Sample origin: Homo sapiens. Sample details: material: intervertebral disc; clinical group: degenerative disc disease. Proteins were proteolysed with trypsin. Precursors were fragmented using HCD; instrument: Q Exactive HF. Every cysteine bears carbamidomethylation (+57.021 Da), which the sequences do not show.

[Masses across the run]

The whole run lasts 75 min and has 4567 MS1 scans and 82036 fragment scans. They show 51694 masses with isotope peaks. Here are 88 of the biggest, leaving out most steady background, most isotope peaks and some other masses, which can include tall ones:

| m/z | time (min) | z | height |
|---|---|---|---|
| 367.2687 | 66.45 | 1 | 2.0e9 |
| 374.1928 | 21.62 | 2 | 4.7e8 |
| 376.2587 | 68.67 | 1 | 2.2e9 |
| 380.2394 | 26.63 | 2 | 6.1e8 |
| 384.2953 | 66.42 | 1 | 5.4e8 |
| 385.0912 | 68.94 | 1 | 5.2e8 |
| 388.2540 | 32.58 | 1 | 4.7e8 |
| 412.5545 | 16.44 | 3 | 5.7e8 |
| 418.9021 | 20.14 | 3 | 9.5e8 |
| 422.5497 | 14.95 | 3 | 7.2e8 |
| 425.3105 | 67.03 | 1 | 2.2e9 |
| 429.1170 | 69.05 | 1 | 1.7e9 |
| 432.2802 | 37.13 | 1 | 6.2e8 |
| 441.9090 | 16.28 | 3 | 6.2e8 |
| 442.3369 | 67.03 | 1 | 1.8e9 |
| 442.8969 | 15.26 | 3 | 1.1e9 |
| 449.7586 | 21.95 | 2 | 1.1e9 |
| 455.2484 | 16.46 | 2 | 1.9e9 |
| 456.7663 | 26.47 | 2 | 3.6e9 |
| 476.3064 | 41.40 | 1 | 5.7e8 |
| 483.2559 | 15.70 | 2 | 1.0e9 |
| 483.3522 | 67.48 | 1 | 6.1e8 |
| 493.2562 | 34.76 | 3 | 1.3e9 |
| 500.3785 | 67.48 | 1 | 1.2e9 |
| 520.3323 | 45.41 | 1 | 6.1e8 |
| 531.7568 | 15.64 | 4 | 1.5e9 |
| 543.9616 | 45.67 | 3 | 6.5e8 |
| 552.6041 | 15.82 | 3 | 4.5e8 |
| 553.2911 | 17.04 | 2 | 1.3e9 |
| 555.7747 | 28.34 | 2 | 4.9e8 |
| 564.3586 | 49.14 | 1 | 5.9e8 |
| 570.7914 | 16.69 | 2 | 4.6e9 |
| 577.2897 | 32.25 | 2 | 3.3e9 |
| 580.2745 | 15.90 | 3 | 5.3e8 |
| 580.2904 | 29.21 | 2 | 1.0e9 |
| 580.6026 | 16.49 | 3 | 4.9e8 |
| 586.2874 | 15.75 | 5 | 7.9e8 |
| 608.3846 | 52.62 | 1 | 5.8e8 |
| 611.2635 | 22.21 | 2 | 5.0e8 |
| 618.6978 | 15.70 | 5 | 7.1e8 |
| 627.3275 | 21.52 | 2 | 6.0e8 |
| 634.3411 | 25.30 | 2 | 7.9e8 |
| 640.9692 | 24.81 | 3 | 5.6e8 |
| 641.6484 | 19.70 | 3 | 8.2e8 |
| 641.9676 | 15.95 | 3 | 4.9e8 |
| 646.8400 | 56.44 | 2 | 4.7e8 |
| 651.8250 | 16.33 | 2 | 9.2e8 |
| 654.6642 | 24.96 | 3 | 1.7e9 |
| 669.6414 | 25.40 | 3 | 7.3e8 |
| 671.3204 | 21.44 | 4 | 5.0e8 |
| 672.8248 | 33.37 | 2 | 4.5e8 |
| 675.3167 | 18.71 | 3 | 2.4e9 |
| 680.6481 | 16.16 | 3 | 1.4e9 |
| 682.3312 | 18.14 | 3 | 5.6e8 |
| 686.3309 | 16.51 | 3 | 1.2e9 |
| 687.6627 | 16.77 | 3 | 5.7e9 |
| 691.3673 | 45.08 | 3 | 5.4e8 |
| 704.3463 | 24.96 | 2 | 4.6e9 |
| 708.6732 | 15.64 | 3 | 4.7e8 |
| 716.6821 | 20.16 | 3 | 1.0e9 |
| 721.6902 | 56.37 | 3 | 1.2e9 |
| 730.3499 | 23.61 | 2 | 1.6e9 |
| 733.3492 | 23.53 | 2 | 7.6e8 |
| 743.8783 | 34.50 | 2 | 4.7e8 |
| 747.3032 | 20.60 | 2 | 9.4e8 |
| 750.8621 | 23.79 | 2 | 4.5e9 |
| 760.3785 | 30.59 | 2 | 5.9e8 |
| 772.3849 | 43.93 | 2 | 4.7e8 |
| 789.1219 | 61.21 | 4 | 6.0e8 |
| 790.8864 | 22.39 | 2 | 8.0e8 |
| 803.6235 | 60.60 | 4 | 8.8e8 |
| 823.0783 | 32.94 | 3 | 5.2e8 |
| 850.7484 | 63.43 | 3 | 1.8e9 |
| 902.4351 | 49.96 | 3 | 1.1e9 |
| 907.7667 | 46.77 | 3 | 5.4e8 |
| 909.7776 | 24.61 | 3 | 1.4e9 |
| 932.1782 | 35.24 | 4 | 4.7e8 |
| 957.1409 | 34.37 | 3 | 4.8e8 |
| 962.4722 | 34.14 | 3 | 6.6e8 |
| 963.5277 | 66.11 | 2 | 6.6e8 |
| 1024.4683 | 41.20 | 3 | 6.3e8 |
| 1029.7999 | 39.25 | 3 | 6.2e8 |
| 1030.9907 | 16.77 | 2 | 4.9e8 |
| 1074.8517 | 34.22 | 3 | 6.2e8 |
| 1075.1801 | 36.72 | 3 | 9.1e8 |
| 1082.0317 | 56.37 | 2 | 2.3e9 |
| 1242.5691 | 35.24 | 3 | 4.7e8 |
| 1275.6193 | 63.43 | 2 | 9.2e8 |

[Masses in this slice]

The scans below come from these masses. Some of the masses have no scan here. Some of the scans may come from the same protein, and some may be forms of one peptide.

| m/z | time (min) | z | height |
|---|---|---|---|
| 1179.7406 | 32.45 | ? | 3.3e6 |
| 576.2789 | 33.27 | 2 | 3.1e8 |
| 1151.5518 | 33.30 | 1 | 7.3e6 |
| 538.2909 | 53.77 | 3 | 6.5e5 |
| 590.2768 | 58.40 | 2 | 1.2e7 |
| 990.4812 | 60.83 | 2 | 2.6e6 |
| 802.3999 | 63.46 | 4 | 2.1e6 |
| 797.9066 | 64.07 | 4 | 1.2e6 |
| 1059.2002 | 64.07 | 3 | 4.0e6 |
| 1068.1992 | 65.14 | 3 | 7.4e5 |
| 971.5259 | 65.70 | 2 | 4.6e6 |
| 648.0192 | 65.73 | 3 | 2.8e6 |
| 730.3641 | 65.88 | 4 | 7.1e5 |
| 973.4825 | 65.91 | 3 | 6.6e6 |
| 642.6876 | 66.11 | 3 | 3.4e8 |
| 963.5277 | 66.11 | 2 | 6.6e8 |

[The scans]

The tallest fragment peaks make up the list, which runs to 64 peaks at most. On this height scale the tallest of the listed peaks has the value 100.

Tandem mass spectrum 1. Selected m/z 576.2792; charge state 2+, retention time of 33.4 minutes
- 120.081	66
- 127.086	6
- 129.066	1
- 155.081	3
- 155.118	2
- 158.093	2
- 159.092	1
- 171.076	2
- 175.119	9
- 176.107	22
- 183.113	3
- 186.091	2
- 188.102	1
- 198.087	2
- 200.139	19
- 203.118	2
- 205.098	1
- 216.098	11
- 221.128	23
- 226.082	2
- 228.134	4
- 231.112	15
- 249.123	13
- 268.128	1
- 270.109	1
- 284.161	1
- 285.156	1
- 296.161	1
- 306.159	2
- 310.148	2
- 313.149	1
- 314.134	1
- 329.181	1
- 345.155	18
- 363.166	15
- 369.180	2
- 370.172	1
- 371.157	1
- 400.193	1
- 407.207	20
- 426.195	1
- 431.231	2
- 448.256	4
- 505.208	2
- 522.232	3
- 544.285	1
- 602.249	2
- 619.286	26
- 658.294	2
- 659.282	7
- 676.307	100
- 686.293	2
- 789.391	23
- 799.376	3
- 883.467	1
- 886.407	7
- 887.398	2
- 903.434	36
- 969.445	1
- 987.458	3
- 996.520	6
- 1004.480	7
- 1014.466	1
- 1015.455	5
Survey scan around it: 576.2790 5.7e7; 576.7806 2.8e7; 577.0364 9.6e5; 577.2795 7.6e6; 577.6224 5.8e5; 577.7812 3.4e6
ID: FTNIGPDTMR
Confidence: 99%
Interpreted peaks:
- 120.081	66 <Imm-F>
- 127.086	6 <internal GP-CO>
- 129.066	1 <?>
- 155.081	3 <internal GP>
- 155.118	2 <?>
- 158.093	2 <y1-NH3>
- 159.092	1 <?>
- 171.076	2 <?>
- 175.119	9 <y1>
- 176.107	22 <?>
- 183.113	3 <?>
- 186.091	2 <?>
- 188.102	1 <internal TN-CO>
- 198.087	2 <internal TN-H2O>
- 200.139	19 <internal NI-CO>
- 203.118	2 <?>
- 205.098	1 <?>
- 216.098	11 <internal TN>
- 221.128	23 <a2>
- 226.082	2 <?>
- 228.134	4 <internal NI>
- 231.112	15 <b2-H2O>
- 249.123	13 <b2>
- 268.128	1 <?>
- 270.109	1 <internal GPD>
- 284.161	1 <?>
- 285.156	1 <internal NIG>
- 296.161	1 <?>
- 306.159	2 <y2>
- 310.148	2 <y5^2>
- 313.149	1 <?>
- 314.134	1 <internal PDT>
- 329.181	1 <internal TNI>
- 345.155	18 <b3-H2O>
- 363.166	15 <b3>
- 369.180	2 <?>
- 370.172	1 <?>
- 371.157	1 <internal GPDT>
- 400.193	1 <?>
- 407.207	20 <y3>
- 426.195	1 <?>
- 431.231	2 <?>
- 448.256	4 <?>
- 505.208	2 <y4-NH3>
- 522.232	3 <y4>
- 544.285	1 <?>
- 602.249	2 <?>
- 619.286	26 <y5>
- 658.294	2 <y6-H2O>
- 659.282	7 <y6-NH3>
- 676.307	100 <y6>
- 686.293	2 <?>
- 789.391	23 <y7>
- 799.376	3 <?>
- 883.467	1 <?>
- 886.407	7 <y8-NH3>
- 887.398	2 <?>
- 903.434	36 <y8>
- 969.445	1 <?>
- 987.458	3 <y9-NH3>
- 996.520	6 <?>
- 1004.480	7 <y9>
- 1014.466	1 <?>
- 1015.455	5 <?>

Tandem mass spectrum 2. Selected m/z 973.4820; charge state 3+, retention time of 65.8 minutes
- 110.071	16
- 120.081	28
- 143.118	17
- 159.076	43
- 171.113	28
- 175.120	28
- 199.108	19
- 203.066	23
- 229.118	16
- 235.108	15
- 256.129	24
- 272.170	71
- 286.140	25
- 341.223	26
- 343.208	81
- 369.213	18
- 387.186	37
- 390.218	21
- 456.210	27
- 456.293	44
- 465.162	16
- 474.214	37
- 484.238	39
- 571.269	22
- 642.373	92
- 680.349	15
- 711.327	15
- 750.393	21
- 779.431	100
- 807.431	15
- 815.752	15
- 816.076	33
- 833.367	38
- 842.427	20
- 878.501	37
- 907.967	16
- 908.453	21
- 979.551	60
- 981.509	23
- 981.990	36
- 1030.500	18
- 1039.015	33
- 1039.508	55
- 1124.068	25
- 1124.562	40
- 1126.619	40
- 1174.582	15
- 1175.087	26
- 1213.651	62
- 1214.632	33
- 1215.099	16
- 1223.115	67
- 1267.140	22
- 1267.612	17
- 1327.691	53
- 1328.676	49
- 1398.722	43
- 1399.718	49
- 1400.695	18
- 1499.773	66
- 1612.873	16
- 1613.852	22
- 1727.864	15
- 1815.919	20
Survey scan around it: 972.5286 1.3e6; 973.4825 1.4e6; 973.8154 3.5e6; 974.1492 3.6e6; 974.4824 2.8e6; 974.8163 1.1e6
ID: TGLDSPTGIDFSDITANSFTVHWIAPR
Confidence: 99%
Interpreted peaks:
- 110.071	16 <Imm-H>
- 120.081	28 <Imm-F>
- 143.118	17 <internal GL-CO>
- 159.076	43 <b2>
- 171.113	28 <internal GL>
- 175.120	28 <y1>
- 199.108	19 <internal PT>
- 203.066	23 <internal DS>
- 229.118	16 <internal LD>
- 235.108	15 <internal FS>
- 256.129	24 <internal PTG>
- 272.170	71 <y2>
- 286.140	25 <internal GLD>
- 341.223	26 <?>
- 343.208	81 <y3>
- 369.213	18 <internal PTGI>
- 387.186	37 <b4>
- 390.218	21 <y6^2>
- 456.210	27 <b5-H2O>
- 456.293	44 <y4>
- 465.162	16 <internal DFSD>
- 474.214	37 <b5>
- 484.238	39 <internal PTGID>
- 571.269	22 <b6>
- 642.373	92 <y5>
- 680.349	15 <?>
- 711.327	15 <b8-H2O>
- 750.393	21 <y13^2>
- 779.431	100 <y6>
- 807.431	15 <?>
- 815.752	15 <?>
- 816.076	33 <?>
- 833.367	38 <?>
- 842.427	20 <b9>
- 878.501	37 <y7>
- 907.967	16 <y16^2>
- 908.453	21 <?>
- 979.551	60 <y8>
- 981.509	23 <y17^2>
- 981.990	36 <?>
- 1030.500	18 <y18-NH3^2>
- 1039.015	33 <y18^2>
- 1039.508	55 <y18^2 M+1>
- 1124.068	25 <y20^2>
- 1124.562	40 <y20^2 M+1>
- 1126.619	40 <y9>
- 1174.582	15 <y21^2>
- 1175.087	26 <y21^2 M+1>
- 1213.651	62 <y10>
- 1214.632	33 <?>
- 1215.099	16 <?>
- 1223.115	67 <y22^2>
- 1267.140	22 <?>
- 1267.612	17 <?>
- 1327.691	53 <y11>
- 1328.676	49 <?>
- 1398.722	43 <y12>
- 1399.718	49 <y12 M+1>
- 1400.695	18 <y26-NH3^2>
- 1499.773	66 <y13>
- 1612.873	16 <y14>
- 1613.852	22 <?>
- 1727.864	15 <y15>
- 1815.919	20 <?>

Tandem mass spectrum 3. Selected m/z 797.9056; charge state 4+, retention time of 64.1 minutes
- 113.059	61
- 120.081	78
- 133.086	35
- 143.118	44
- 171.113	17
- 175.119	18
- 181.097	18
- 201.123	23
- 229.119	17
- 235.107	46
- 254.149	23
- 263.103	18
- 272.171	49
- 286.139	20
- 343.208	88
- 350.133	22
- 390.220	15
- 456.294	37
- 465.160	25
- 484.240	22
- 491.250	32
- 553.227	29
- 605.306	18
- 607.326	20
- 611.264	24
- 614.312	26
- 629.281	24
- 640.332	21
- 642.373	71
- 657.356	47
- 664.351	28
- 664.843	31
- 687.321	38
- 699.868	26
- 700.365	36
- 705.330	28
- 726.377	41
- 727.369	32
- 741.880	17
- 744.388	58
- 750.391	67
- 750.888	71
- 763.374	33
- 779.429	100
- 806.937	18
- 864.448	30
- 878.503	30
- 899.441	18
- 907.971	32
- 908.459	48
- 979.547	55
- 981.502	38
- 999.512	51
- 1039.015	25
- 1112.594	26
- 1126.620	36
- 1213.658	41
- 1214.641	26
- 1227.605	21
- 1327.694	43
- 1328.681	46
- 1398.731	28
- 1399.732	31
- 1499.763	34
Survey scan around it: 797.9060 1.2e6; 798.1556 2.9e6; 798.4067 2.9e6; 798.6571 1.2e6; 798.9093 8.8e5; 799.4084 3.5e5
Compared with scan 2, the neutral mass is about 270.17 Da heavier. Shared peaks include that scan's y10, y11, y12, y13, y13^2, y16^2, y17^2 and y18^2. Shifted by that mass: that scan's b4 to 657.356 (b6 here), b5 to 744.388 (b7 here), b9 to 1112.594 (b11 here).
ID: QK(me)TGLDSPTGIDFSDITANSFTVHWIAPR
Confidence: 75%
Could also be: K(me)QTGLDSPTGIDFSDITANSFTVHWIAPR, 10%
Interpreted peaks under the best match:
- 113.059	61 <?>
- 120.081	78 <Imm-F>
- 133.086	35 <?>
- 143.118	44 <internal GL-CO>
- 171.113	17 <internal GL>
- 175.119	18 <y1>
- 181.097	18 <?>
- 201.123	23 <internal TV>
- 229.119	17 <internal LD>
- 235.107	46 <internal FS>
- 254.149	23 <b2-NH3>
- 263.103	18 <internal DF>
- 272.171	49 <y2>
- 286.139	20 <internal GLD>
- 343.208	88 <y3>
- 350.133	22 <internal DFS>
- 390.220	15 <y6^2>
- 456.294	37 <y4>
- 465.160	25 <internal DFSD>
- 484.240	22 <internal PTGID>
- 491.250	32 <b10-H2O^2>
- 553.227	29 <?>
- 605.306	18 <b12-H2O^2>
- 607.326	20 <y10^2>
- 611.264	24 <?>
- 614.312	26 <b12^2>
- 629.281	24 <?>
- 640.332	21 <b6-NH3>
- 642.373	71 <y5>
- 657.356	47 <b6>
- 664.351	28 <y11^2>
- 664.843	31 <?>
- 687.321	38 <?>
- 699.868	26 <y12^2>
- 700.365	36 <y12^2 M+1>
- 705.330	28 <?>
- 726.377	41 <b7-H2O>
- 727.369	32 <b7-NH3>
- 741.880	17 <y13-NH3^2>
- 744.388	58 <b7>
- 750.391	67 <y13^2>
- 750.888	71 <y13^2 M+1>
- 763.374	33 <?>
- 779.429	100 <y6>
- 806.937	18 <y14^2>
- 864.448	30 <y15^2>
- 878.503	30 <y7>
- 899.441	18 <y16-NH3^2>
- 907.971	32 <y16^2>
- 908.459	48 <?>
- 979.547	55 <y8>
- 981.502	38 <y17^2>
- 999.512	51 <b10>
- 1039.015	25 <y18^2>
- 1112.594	26 <b11>
- 1126.620	36 <y9>
- 1213.658	41 <y10>
- 1214.641	26 <?>
- 1227.605	21 <b12>
- 1327.694	43 <y11>
- 1328.681	46 <?>
- 1398.731	28 <y12>
- 1399.732	31 <y12 M+1>
- 1499.763	34 <y13>

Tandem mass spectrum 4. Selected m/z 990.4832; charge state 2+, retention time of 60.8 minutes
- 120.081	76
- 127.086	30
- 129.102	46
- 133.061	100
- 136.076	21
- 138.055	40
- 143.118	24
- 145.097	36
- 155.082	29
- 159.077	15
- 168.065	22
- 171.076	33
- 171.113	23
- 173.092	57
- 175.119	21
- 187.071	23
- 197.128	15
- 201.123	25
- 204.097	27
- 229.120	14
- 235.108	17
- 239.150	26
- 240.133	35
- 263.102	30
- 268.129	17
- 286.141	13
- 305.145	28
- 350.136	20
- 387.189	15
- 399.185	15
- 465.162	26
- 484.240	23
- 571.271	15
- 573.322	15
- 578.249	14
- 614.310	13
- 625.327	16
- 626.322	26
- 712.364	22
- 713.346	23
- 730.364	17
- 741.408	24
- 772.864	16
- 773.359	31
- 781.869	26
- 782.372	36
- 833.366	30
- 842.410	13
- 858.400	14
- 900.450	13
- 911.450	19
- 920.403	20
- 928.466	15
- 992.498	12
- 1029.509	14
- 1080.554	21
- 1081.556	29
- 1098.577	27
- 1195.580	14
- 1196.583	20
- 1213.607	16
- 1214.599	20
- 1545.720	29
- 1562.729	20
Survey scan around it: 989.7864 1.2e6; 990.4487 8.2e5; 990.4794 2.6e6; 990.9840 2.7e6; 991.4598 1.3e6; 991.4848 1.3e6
ID: QKTGLDSPTGIDFSDITAN
Confidence: 90%
Interpreted peaks:
- 120.081	76 <Imm-F>
- 127.086	30 <?>
- 129.102	46 <?>
- 133.061	100 <y1>
- 136.076	21 <?>
- 138.055	40 <?>
- 143.118	24 <internal GL-CO>
- 145.097	36 <internal TA-CO>
- 155.082	29 <internal TA-H2O>
- 159.077	15 <internal TG>
- 168.065	22 <?>
- 171.076	33 <?>
- 171.113	23 <internal GL>
- 173.092	57 <internal TA>
- 175.119	21 <?>
- 187.071	23 <y2-NH3>
- 197.128	15 <?>
- 201.123	25 <internal LD-CO>
- 204.097	27 <y2>
- 229.120	14 <internal LD>
- 235.108	17 <internal FS>
- 239.150	26 <b2-H2O>
- 240.133	35 <b2-NH3>
- 263.102	30 <internal DF>
- 268.129	17 <?>
- 286.141	13 <internal GLD>
- 305.145	28 <y3>
- 350.136	20 <internal DFS>
- 387.189	15 <internal TGLD>
- 399.185	15 <?>
- 465.162	26 <internal DFSD>
- 484.240	23 <b10-H2O^2>
- 571.271	15 <?>
- 573.322	15 <?>
- 578.249	14 <?>
- 614.310	13 <?>
- 625.327	16 <b6-H2O>
- 626.322	26 <?>
- 712.364	22 <b7-H2O>
- 713.346	23 <b7-NH3>
- 730.364	17 <?>
- 741.408	24 <?>
- 772.864	16 <b15-H2O^2>
- 773.359	31 <b15-NH3^2>
- 781.869	26 <b15^2>
- 782.372	36 <b15^2 M+1>
- 833.366	30 <?>
- 842.410	13 <?>
- 858.400	14 <?>
- 900.450	13 <?>
- 911.450	19 <b9-NH3>
- 920.403	20 <?>
- 928.466	15 <b9>
- 992.498	12 <?>
- 1029.509	14 <?>
- 1080.554	21 <?>
- 1081.556	29 <b11-NH3>
- 1098.577	27 <b11>
- 1195.580	14 <?>
- 1196.583	20 <b12-NH3>
- 1213.607	16 <b12>
- 1214.599	20 <?>
- 1545.720	29 <?>
- 1562.729	20 <b15>

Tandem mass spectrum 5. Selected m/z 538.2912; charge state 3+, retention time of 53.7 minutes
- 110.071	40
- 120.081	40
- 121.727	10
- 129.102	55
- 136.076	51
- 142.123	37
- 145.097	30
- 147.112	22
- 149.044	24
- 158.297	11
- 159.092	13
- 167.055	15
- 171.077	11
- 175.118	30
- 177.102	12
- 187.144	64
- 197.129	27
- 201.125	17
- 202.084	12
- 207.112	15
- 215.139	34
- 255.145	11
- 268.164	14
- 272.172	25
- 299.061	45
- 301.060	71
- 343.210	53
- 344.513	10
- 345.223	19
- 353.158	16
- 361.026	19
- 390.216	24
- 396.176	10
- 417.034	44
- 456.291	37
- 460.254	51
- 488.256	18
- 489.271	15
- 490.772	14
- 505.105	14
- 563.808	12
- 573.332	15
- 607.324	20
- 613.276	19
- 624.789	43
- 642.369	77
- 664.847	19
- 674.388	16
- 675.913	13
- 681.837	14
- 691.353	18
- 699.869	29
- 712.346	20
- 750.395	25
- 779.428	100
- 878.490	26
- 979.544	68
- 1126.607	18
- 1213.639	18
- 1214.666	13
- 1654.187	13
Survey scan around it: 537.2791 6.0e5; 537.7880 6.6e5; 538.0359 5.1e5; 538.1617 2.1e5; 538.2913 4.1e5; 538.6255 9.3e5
Compared with scan 2, the neutral mass is about 1305.57 Da lighter. Recurring here: scan 2's y5, y6, y6^2, y7, y8, y9, y10 and y13^2.
ID: ITANSFTVHWIAPR
Confidence: 99%
Interpreted peaks:
- 110.071	40 <Imm-H>
- 120.081	40 <Imm-F>
- 121.727	10 <?>
- 129.102	55 <?>
- 136.076	51 <?>
- 142.123	37 <?>
- 145.097	30 <?>
- 147.112	22 <?>
- 149.044	24 <?>
- 158.297	11 <?>
- 159.092	13 <Imm-W>
- 167.055	15 <?>
- 171.077	11 <?>
- 175.118	30 <y1>
- 177.102	12 <?>
- 187.144	64 <a2>
- 197.129	27 <b2-H2O>
- 201.125	17 <?>
- 202.084	12 <?>
- 207.112	15 <?>
- 215.139	34 <b2>
- 255.145	11 <y2-NH3>
- 268.164	14 <b3-H2O>
- 272.172	25 <y2>
- 299.061	45 <?>
- 301.060	71 <?>
- 343.210	53 <y3>
- 344.513	10 <?>
- 345.223	19 <?>
- 353.158	16 <?>
- 361.026	19 <?>
- 390.216	24 <y6^2>
- 396.176	10 <?>
- 417.034	44 <?>
- 456.291	37 <y4>
- 460.254	51 <?>
- 488.256	18 <?>
- 489.271	15 <?>
- 490.772	14 <?>
- 505.105	14 <?>
- 563.808	12 <y9^2>
- 573.332	15 <?>
- 607.324	20 <y10^2>
- 613.276	19 <?>
- 624.789	43 <?>
- 642.369	77 <y5>
- 664.847	19 <?>
- 674.388	16 <?>
- 675.913	13 <?>
- 681.837	14 <?>
- 691.353	18 <y12-NH3^2>
- 699.869	29 <y12^2>
- 712.346	20 <?>
- 750.395	25 <y13^2>
- 779.428	100 <y6>
- 878.490	26 <y7>
- 979.544	68 <y8>
- 1126.607	18 <y9>
- 1213.639	18 <y10>
- 1214.666	13 <?>
- 1654.187	13 <?>

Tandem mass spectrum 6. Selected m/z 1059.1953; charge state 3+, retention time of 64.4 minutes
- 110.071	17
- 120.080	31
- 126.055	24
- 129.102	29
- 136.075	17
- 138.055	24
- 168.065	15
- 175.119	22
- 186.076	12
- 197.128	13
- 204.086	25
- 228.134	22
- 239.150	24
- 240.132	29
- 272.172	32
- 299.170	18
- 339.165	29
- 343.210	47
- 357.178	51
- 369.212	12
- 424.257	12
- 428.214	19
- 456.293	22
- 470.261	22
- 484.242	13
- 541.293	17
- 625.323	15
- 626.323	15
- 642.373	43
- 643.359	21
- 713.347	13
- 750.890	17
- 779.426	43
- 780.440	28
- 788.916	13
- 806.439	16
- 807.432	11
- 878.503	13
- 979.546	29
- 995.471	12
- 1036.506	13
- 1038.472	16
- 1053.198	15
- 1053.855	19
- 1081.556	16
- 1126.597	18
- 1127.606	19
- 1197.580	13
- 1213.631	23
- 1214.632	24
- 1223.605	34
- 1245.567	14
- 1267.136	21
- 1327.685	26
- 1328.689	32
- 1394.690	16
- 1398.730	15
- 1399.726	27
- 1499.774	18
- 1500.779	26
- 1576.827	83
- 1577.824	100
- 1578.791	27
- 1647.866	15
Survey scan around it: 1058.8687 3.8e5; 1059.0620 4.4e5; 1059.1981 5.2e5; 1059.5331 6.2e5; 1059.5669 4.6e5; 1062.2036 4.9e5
ID: QKTGLDSPTGIDFSDITAN(deam)SFTVHWIAPR
Confidence: 45%
Interpreted peaks:
- 110.071	17 <Imm-H>
- 120.080	31 <b2-H2O^2>
- 126.055	24 <?>
- 129.102	29 <?>
- 136.075	17 <?>
- 138.055	24 <?>
- 168.065	15 <?>
- 175.119	22 <y1>
- 186.076	12 <?>
- 197.128	13 <?>
- 204.086	25 <?>
- 228.134	22 <?>
- 239.150	24 <b2-H2O>
- 240.132	29 <b2-NH3>
- 272.172	32 <y2>
- 299.170	18 <?>
- 339.165	29 <?>
- 343.210	47 <y3>
- 357.178	51 <b7-NH3^2>
- 369.212	12 <internal PTGI>
- 424.257	12 <?>
- 428.214	19 <?>
- 456.293	22 <y4>
- 470.261	22 <?>
- 484.242	13 <b10-H2O^2>
- 541.293	17 <?>
- 625.323	15 <b6-H2O>
- 626.323	15 <b6-NH3>
- 642.373	43 <y5>
- 643.359	21 <?>
- 713.347	13 <b7-NH3>
- 750.890	17 <y13^2>
- 779.426	43 <y6>
- 780.440	28 <?>
- 788.916	13 <?>
- 806.439	16 <?>
- 807.432	11 <y14^2>
- 878.503	13 <y7>
- 979.546	29 <y8>
- 995.471	12 <?>
- 1036.506	13 <?>
- 1038.472	16 <?>
- 1053.198	15 <precursor-H2O^3>
- 1053.855	19 <?>
- 1081.556	16 <b11-NH3>
- 1126.597	18 <y9>
- 1127.606	19 <y9 M+1>
- 1197.580	13 <?>
- 1213.631	23 <y10>
- 1214.632	24 <y10 M+1>
- 1223.605	34 <y22^2>
- 1245.567	14 <?>
- 1267.136	21 <y23^2>
- 1327.685	26 <?>
- 1328.689	32 <y11>
- 1394.690	16 <?>
- 1398.730	15 <?>
- 1399.726	27 <y12>
- 1499.774	18 <?>
- 1500.779	26 <y13>
- 1576.827	83 <?>
- 1577.824	100 <?>
- 1578.791	27 <?>
- 1647.866	15 <?>

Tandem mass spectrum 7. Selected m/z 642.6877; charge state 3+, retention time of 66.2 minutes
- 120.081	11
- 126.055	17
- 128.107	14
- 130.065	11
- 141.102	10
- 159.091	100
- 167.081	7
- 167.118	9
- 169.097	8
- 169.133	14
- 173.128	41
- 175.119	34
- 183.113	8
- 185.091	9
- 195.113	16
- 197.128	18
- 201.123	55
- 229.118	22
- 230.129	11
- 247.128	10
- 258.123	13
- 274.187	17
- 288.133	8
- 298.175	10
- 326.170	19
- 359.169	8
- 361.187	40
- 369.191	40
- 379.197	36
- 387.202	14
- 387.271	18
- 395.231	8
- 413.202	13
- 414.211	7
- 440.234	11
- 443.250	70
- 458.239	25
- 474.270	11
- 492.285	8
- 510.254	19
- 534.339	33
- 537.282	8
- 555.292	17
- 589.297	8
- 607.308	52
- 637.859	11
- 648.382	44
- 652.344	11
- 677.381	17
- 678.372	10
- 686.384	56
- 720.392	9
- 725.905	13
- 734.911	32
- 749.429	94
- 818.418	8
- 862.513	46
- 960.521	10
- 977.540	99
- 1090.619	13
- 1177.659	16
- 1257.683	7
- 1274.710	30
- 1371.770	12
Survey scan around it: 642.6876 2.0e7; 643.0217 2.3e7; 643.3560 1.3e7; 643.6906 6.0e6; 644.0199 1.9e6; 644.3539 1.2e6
ID: VTWAPPPSIDLTNFLVR
Confidence: 99%
Interpreted peaks:
- 120.081	11 <Imm-F>
- 126.055	17 <?>
- 128.107	14 <?>
- 130.065	11 <?>
- 141.102	10 <internal AP-CO>
- 159.091	100 <Imm-W>
- 167.081	7 <internal PS-H2O>
- 167.118	9 <internal PP-CO>
- 169.097	8 <internal AP>
- 169.133	14 <?>
- 173.128	41 <a2>
- 175.119	34 <y1>
- 183.113	8 <b2-H2O>
- 185.091	9 <internal PS>
- 195.113	16 <internal PP>
- 197.128	18 <?>
- 201.123	55 <b2>
- 229.118	22 <internal ID>
- 230.129	11 <internal WA-CO>
- 247.128	10 <?>
- 258.123	13 <internal WA>
- 274.187	17 <y2>
- 288.133	8 <internal TW>
- 298.175	10 <internal PSI>
- 326.170	19 <?>
- 359.169	8 <internal TWA>
- 361.187	40 <?>
- 369.191	40 <b3-H2O>
- 379.197	36 <internal PPPS>
- 387.202	14 <b3>
- 387.271	18 <y3>
- 395.231	8 <internal PPSI>
- 413.202	13 <internal PSID>
- 414.211	7 <?>
- 440.234	11 <?>
- 443.250	70 <internal IDLT>
- 458.239	25 <b4>
- 474.270	11 <internal NFLV>
- 492.285	8 <?>
- 510.254	19 <internal PPSID>
- 534.339	33 <y4>
- 537.282	8 <b5-H2O>
- 555.292	17 <b5>
- 589.297	8 <?>
- 607.308	52 <internal PPPSID>
- 637.859	11 <y11^2>
- 648.382	44 <y5>
- 652.344	11 <b6>
- 677.381	17 <y12-H2O^2>
- 678.372	10 <?>
- 686.384	56 <y12^2>
- 720.392	9 <?>
- 725.905	13 <y13-H2O^2>
- 734.911	32 <y13^2>
- 749.429	94 <y6>
- 818.418	8 <b8-H2O>
- 862.513	46 <y7>
- 960.521	10 <y8-NH3>
- 977.540	99 <y8>
- 1090.619	13 <y9>
- 1177.659	16 <y10>
- 1257.683	7 <y11-NH3>
- 1274.710	30 <y11>
- 1371.770	12 <y12>

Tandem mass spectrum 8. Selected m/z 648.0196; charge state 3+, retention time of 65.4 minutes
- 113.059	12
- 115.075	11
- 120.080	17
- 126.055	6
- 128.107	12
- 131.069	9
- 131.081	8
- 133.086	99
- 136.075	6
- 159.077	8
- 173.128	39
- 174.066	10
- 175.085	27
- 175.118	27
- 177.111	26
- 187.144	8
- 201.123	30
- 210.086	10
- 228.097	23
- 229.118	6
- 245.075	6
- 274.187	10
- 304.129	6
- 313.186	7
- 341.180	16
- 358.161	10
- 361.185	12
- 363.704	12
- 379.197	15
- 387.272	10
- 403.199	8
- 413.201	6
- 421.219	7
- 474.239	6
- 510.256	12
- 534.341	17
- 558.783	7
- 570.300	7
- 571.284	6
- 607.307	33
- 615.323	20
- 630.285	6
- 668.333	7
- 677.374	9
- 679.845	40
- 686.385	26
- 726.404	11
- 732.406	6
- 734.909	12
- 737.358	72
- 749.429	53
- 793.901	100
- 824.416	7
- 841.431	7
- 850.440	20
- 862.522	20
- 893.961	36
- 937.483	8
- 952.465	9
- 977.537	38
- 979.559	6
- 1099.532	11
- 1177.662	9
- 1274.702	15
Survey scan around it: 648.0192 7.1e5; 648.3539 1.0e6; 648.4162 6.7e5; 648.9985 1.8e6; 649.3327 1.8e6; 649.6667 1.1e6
Relative to scan 7, the neutral mass is about 16.00 Da heavier. Shared peaks include scan 7's y4, y6, y7, y8, y10, y11, y12^2 and y13^2. Shifted by that mass: scan 7's b3 to 403.199, b4 to 474.239, b5 to 571.284, b6 to 668.333.
ID: VTW(ox)APPPSIDLTNFLVR
Confidence: 90%
Interpreted peaks:
- 113.059	12 <?>
- 115.075	11 <?>
- 120.080	17 <Imm-F>
- 126.055	6 <?>
- 128.107	12 <?>
- 131.069	9 <?>
- 131.081	8 <?>
- 133.086	99 <?>
- 136.075	6 <?>
- 159.077	8 <?>
- 173.128	39 <a2>
- 174.066	10 <?>
- 175.085	27 <?>
- 175.118	27 <y1>
- 177.111	26 <?>
- 187.144	8 <?>
- 201.123	30 <b2>
- 210.086	10 <?>
- 228.097	23 <?>
- 229.118	6 <?>
- 245.075	6 <?>
- 274.187	10 <y2>
- 304.129	6 <?>
- 313.186	7 <?>
- 341.180	16 <?>
- 358.161	10 <?>
- 361.185	12 <?>
- 363.704	12 <?>
- 379.197	15 <internal PPPS>
- 387.272	10 <y3>
- 403.199	8 <b3>
- 413.201	6 <internal PSID>
- 421.219	7 <?>
- 474.239	6 <b4>
- 510.256	12 <internal PPSID>
- 534.341	17 <y4>
- 558.783	7 <?>
- 570.300	7 <?>
- 571.284	6 <b5>
- 607.307	33 <internal PPPSID>
- 615.323	20 <?>
- 630.285	6 <?>
- 668.333	7 <b6>
- 677.374	9 <y12-H2O^2>
- 679.845	40 <?>
- 686.385	26 <y12^2>
- 726.404	11 <y13-NH3^2>
- 732.406	6 <y6-NH3>
- 734.909	12 <y13^2>
- 737.358	72 <?>
- 749.429	53 <y6>
- 793.901	100 <?>
- 824.416	7 <?>
- 841.431	7 <?>
- 850.440	20 <?>
- 862.522	20 <y7>
- 893.961	36 <?>
- 937.483	8 <?>
- 952.465	9 <?>
- 977.537	38 <y8>
- 979.559	6 <?>
- 1099.532	11 <?>
- 1177.662	9 <y10>
- 1274.702	15 <y11>

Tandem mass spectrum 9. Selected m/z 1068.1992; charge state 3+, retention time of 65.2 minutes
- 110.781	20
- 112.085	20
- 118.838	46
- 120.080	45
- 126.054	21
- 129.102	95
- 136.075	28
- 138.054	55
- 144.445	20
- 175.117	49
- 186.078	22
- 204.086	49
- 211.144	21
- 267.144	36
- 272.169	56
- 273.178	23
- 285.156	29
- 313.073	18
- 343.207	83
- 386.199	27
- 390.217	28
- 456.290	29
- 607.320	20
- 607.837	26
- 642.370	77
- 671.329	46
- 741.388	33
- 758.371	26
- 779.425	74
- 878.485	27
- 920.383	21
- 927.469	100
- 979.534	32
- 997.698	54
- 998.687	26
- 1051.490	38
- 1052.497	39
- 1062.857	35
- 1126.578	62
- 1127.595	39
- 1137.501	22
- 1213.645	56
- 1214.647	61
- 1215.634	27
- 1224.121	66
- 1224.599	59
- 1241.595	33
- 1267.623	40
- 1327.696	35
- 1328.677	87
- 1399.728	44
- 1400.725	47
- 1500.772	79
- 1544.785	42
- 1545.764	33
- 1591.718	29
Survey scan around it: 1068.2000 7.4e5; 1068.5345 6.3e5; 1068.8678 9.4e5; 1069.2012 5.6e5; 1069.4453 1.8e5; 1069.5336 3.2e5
Compared with scan 2, the neutral mass is about 284.15 Da heavier. The peaks in common include scan 2's y4, y5, y6, y6^2, y7, y8, y10 and y11. Shifted by that mass: that scan's b4 to 671.329 (b6 here), b5 to 758.371 (b7 here), b9 to 1126.578 (b11 here).
ID: (fo)-QKTGLDSPTGIDFSDITANSFTVHWIAPR
Confidence: 90%
Interpreted peaks:
- 110.781	20 <?>
- 112.085	20 <Imm-R-NH3>
- 118.838	46 <?>
- 120.080	45 <Imm-F>
- 126.054	21 <?>
- 129.102	95 <?>
- 136.075	28 <?>
- 138.054	55 <?>
- 144.445	20 <?>
- 175.117	49 <y1>
- 186.078	22 <?>
- 204.086	49 <?>
- 211.144	21 <?>
- 267.144	36 <b2-H2O>
- 272.169	56 <y2>
- 273.178	23 <?>
- 285.156	29 <b2>
- 313.073	18 <?>
- 343.207	83 <y3>
- 386.199	27 <b3>
- 390.217	28 <y6^2>
- 456.290	29 <y4>
- 607.320	20 <y10^2>
- 607.837	26 <?>
- 642.370	77 <y5>
- 671.329	46 <b6>
- 741.388	33 <y13-H2O^2>
- 758.371	26 <b7>
- 779.425	74 <y6>
- 878.485	27 <y7>
- 920.383	21 <?>
- 927.469	100 <?>
- 979.534	32 <y8>
- 997.698	54 <?>
- 998.687	26 <?>
- 1051.490	38 <?>
- 1052.497	39 <?>
- 1062.857	35 <?>
- 1126.578	62 <b11>
- 1127.595	39 <?>
- 1137.501	22 <?>
- 1213.645	56 <y10>
- 1214.647	61 <y10 M+1>
- 1215.634	27 <?>
- 1224.121	66 <?>
- 1224.599	59 <?>
- 1241.595	33 <b12>
- 1267.623	40 <?>
- 1327.696	35 <y11>
- 1328.677	87 <?>
- 1399.728	44 <?>
- 1400.725	47 <?>
- 1500.772	79 <?>
- 1544.785	42 <?>
- 1545.764	33 <?>
- 1591.718	29 <?>

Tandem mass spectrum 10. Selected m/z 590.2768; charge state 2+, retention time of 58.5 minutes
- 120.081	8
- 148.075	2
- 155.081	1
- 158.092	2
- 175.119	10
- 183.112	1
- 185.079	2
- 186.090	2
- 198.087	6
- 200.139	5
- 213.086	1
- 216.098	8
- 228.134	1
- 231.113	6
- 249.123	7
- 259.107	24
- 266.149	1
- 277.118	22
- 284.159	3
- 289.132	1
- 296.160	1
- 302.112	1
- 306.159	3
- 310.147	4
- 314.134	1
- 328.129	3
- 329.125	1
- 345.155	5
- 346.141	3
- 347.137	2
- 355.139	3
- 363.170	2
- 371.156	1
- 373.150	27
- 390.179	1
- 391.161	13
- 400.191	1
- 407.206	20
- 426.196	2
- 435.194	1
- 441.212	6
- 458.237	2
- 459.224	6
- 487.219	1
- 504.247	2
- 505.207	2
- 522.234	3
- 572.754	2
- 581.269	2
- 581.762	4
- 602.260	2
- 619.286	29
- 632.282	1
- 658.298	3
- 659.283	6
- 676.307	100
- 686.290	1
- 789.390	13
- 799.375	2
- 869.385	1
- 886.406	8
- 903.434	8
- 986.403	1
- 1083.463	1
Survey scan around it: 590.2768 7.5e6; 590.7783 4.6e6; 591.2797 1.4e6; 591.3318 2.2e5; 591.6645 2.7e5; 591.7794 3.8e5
Against scan 1, this peptide measures about 28.00 Da heavier. The peaks in common include that scan's y2, y3, y4, y5, y5^2, y6, y7 and y8. Shifted by that mass: that scan's b2 to 277.118, b3 to 391.161.
ID: (fo)-FTNIGPDTMR
Confidence: 85%
Interpreted peaks:
- 120.081	8 <Imm-F>
- 148.075	2 <a1>
- 155.081	1 <internal GP>
- 158.092	2 <y1-NH3>
- 175.119	10 <y1>
- 183.112	1 <?>
- 185.079	2 <?>
- 186.090	2 <?>
- 198.087	6 <internal TN-H2O>
- 200.139	5 <internal NI-CO>
- 213.086	1 <internal PD>
- 216.098	8 <internal TN>
- 228.134	1 <internal NI>
- 231.113	6 <?>
- 249.123	7 <a2>
- 259.107	24 <b2-H2O>
- 266.149	1 <?>
- 277.118	22 <b2>
- 284.159	3 <?>
- 289.132	1 <y2-NH3>
- 296.160	1 <?>
- 302.112	1 <?>
- 306.159	3 <y2>
- 310.147	4 <y5^2>
- 314.134	1 <internal PDT>
- 328.129	3 <?>
- 329.125	1 <?>
- 345.155	5 <?>
- 346.141	3 <?>
- 347.137	2 <?>
- 355.139	3 <?>
- 363.170	2 <a3>
- 371.156	1 <internal GPDT>
- 373.150	27 <b3-H2O>
- 390.179	1 <y3-NH3>
- 391.161	13 <b3>
- 400.191	1 <?>
- 407.206	20 <y3>
- 426.196	2 <?>
- 435.194	1 <?>
- 441.212	6 <?>
- 458.237	2 <?>
- 459.224	6 <?>
- 487.219	1 <b4-NH3>
- 504.247	2 <b4>
- 505.207	2 <y4-NH3>
- 522.234	3 <y4>
- 572.754	2 <?>
- 581.269	2 <precursor-H2O^2>
- 581.762	4 <precursor-NH3^2>
- 602.260	2 <y5-NH3>
- 619.286	29 <y5>
- 632.282	1 <?>
- 658.298	3 <y6-H2O>
- 659.283	6 <y6-NH3>
- 676.307	100 <y6>
- 686.290	1 <?>
- 789.390	13 <y7>
- 799.375	2 <?>
- 869.385	1 <?>
- 886.406	8 <y8-NH3>
- 903.434	8 <y8>
- 986.403	1 <?>
- 1083.463	1 <?>

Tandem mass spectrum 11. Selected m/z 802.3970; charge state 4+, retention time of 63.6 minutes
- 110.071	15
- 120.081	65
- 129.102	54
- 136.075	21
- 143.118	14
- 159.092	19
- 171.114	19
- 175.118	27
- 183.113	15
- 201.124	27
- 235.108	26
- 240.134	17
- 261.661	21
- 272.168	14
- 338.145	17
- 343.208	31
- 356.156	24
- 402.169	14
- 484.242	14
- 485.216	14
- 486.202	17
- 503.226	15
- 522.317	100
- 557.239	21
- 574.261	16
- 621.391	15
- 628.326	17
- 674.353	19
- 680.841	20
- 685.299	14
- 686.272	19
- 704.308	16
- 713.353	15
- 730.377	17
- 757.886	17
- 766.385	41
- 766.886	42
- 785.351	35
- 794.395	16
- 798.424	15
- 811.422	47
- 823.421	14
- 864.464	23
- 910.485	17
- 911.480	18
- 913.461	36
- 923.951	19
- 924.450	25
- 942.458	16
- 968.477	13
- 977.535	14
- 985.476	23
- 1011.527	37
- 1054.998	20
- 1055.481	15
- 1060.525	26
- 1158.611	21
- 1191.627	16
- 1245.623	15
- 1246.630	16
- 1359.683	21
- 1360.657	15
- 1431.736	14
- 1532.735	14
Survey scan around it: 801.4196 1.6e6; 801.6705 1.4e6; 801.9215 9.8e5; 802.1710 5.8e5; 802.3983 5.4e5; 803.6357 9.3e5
Against scan 9, the neutral mass is about 3.98 Da heavier. The peaks in common include scan 9's y1, y2 and y3.
ID: QKTGLDSPTGIDFSDITANSFTVHW(diox)IAPR
Confidence: 85%
Interpreted peaks:
- 110.071	15 <Imm-H>
- 120.081	65 <b2-H2O^2>
- 129.102	54 <?>
- 136.075	21 <?>
- 143.118	14 <internal GL-CO>
- 159.092	19 <Imm-W>
- 171.114	19 <internal GL>
- 175.118	27 <y1>
- 183.113	15 <internal TV-H2O>
- 201.124	27 <internal TV>
- 235.108	26 <internal FS>
- 240.134	17 <b2-NH3>
- 261.661	21 <?>
- 272.168	14 <y2>
- 338.145	17 <?>
- 343.208	31 <y3>
- 356.156	24 <?>
- 402.169	14 <?>
- 484.242	14 <b10-H2O^2>
- 485.216	14 <?>
- 486.202	17 <?>
- 503.226	15 <?>
- 522.317	100 <?>
- 557.239	21 <?>
- 574.261	16 <?>
- 621.391	15 <?>
- 628.326	17 <?>
- 674.353	19 <y5>
- 680.841	20 <b13^2>
- 685.299	14 <?>
- 686.272	19 <?>
- 704.308	16 <?>
- 713.353	15 <b7-NH3>
- 730.377	17 <b7>
- 757.886	17 <y13-NH3^2>
- 766.385	41 <y13^2>
- 766.886	42 <y13^2 M+1>
- 785.351	35 <?>
- 794.395	16 <y6-NH3>
- 798.424	15 <?>
- 811.422	47 <y6>
- 823.421	14 <?>
- 864.464	23 <?>
- 910.485	17 <y7>
- 911.480	18 <?>
- 913.461	36 <?>
- 923.951	19 <y16^2>
- 924.450	25 <b18^2>
- 942.458	16 <?>
- 968.477	13 <b10-NH3>
- 977.535	14 <?>
- 985.476	23 <b10>
- 1011.527	37 <y8>
- 1054.998	20 <y18^2>
- 1055.481	15 <?>
- 1060.525	26 <?>
- 1158.611	21 <y9>
- 1191.627	16 <?>
- 1245.623	15 <y10>
- 1246.630	16 <y10 M+1>
- 1359.683	21 <y11>
- 1360.657	15 <b13>
- 1431.736	14 <?>
- 1532.735	14 <?>

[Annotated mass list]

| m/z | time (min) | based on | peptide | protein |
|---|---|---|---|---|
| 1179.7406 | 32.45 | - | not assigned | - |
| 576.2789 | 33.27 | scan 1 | FTNIGPDTMR | FN1 |
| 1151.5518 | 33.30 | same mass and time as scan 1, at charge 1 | FTNIGPDTMR | FN1 |
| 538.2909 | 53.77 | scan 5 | ITANSFTVHWIAPR | FN1 |
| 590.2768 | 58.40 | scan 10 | (fo)-FTNIGPDTMR | FN1 |
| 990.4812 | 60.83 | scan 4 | QKTGLDSPTGIDFSDITAN | FN1 |
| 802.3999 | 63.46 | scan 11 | QKTGLDSPTGIDFSDITANSFTVHW(diox)IAPR | FN1 |
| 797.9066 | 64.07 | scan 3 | QK(me)TGLDSPTGIDFSDITANSFTVHWIAPR (uncertain) | FN1, if the peptide is right |
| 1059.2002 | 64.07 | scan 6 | QKTGLDSPTGIDFSDITAN(deam)SFTVHWIAPR (only a guess) | FN1, if the peptide is right |
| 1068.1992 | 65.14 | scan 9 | (fo)-QKTGLDSPTGIDFSDITANSFTVHWIAPR | FN1 |
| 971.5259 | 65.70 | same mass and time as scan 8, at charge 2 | VTW(ox)APPPSIDLTNFLVR | FN1 |
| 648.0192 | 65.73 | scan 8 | VTW(ox)APPPSIDLTNFLVR | FN1 |
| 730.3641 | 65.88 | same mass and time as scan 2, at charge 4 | TGLDSPTGIDFSDITANSFTVHWIAPR | FN1 |
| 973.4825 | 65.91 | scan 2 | TGLDSPTGIDFSDITANSFTVHWIAPR | FN1 |
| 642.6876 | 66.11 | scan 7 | VTWAPPPSIDLTNFLVR | FN1 |
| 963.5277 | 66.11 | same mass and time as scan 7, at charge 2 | VTWAPPPSIDLTNFLVR | FN1 |

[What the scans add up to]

- Scans 1, 2, 4, 5, 7, 8, 9, 10 and 11: 6 peptides of Fibronectin (FN1, P02751). These scans cover residues 1366-1392 and 1445-1473 of its 2477 residues. Scans 3 and 6 may belong here too.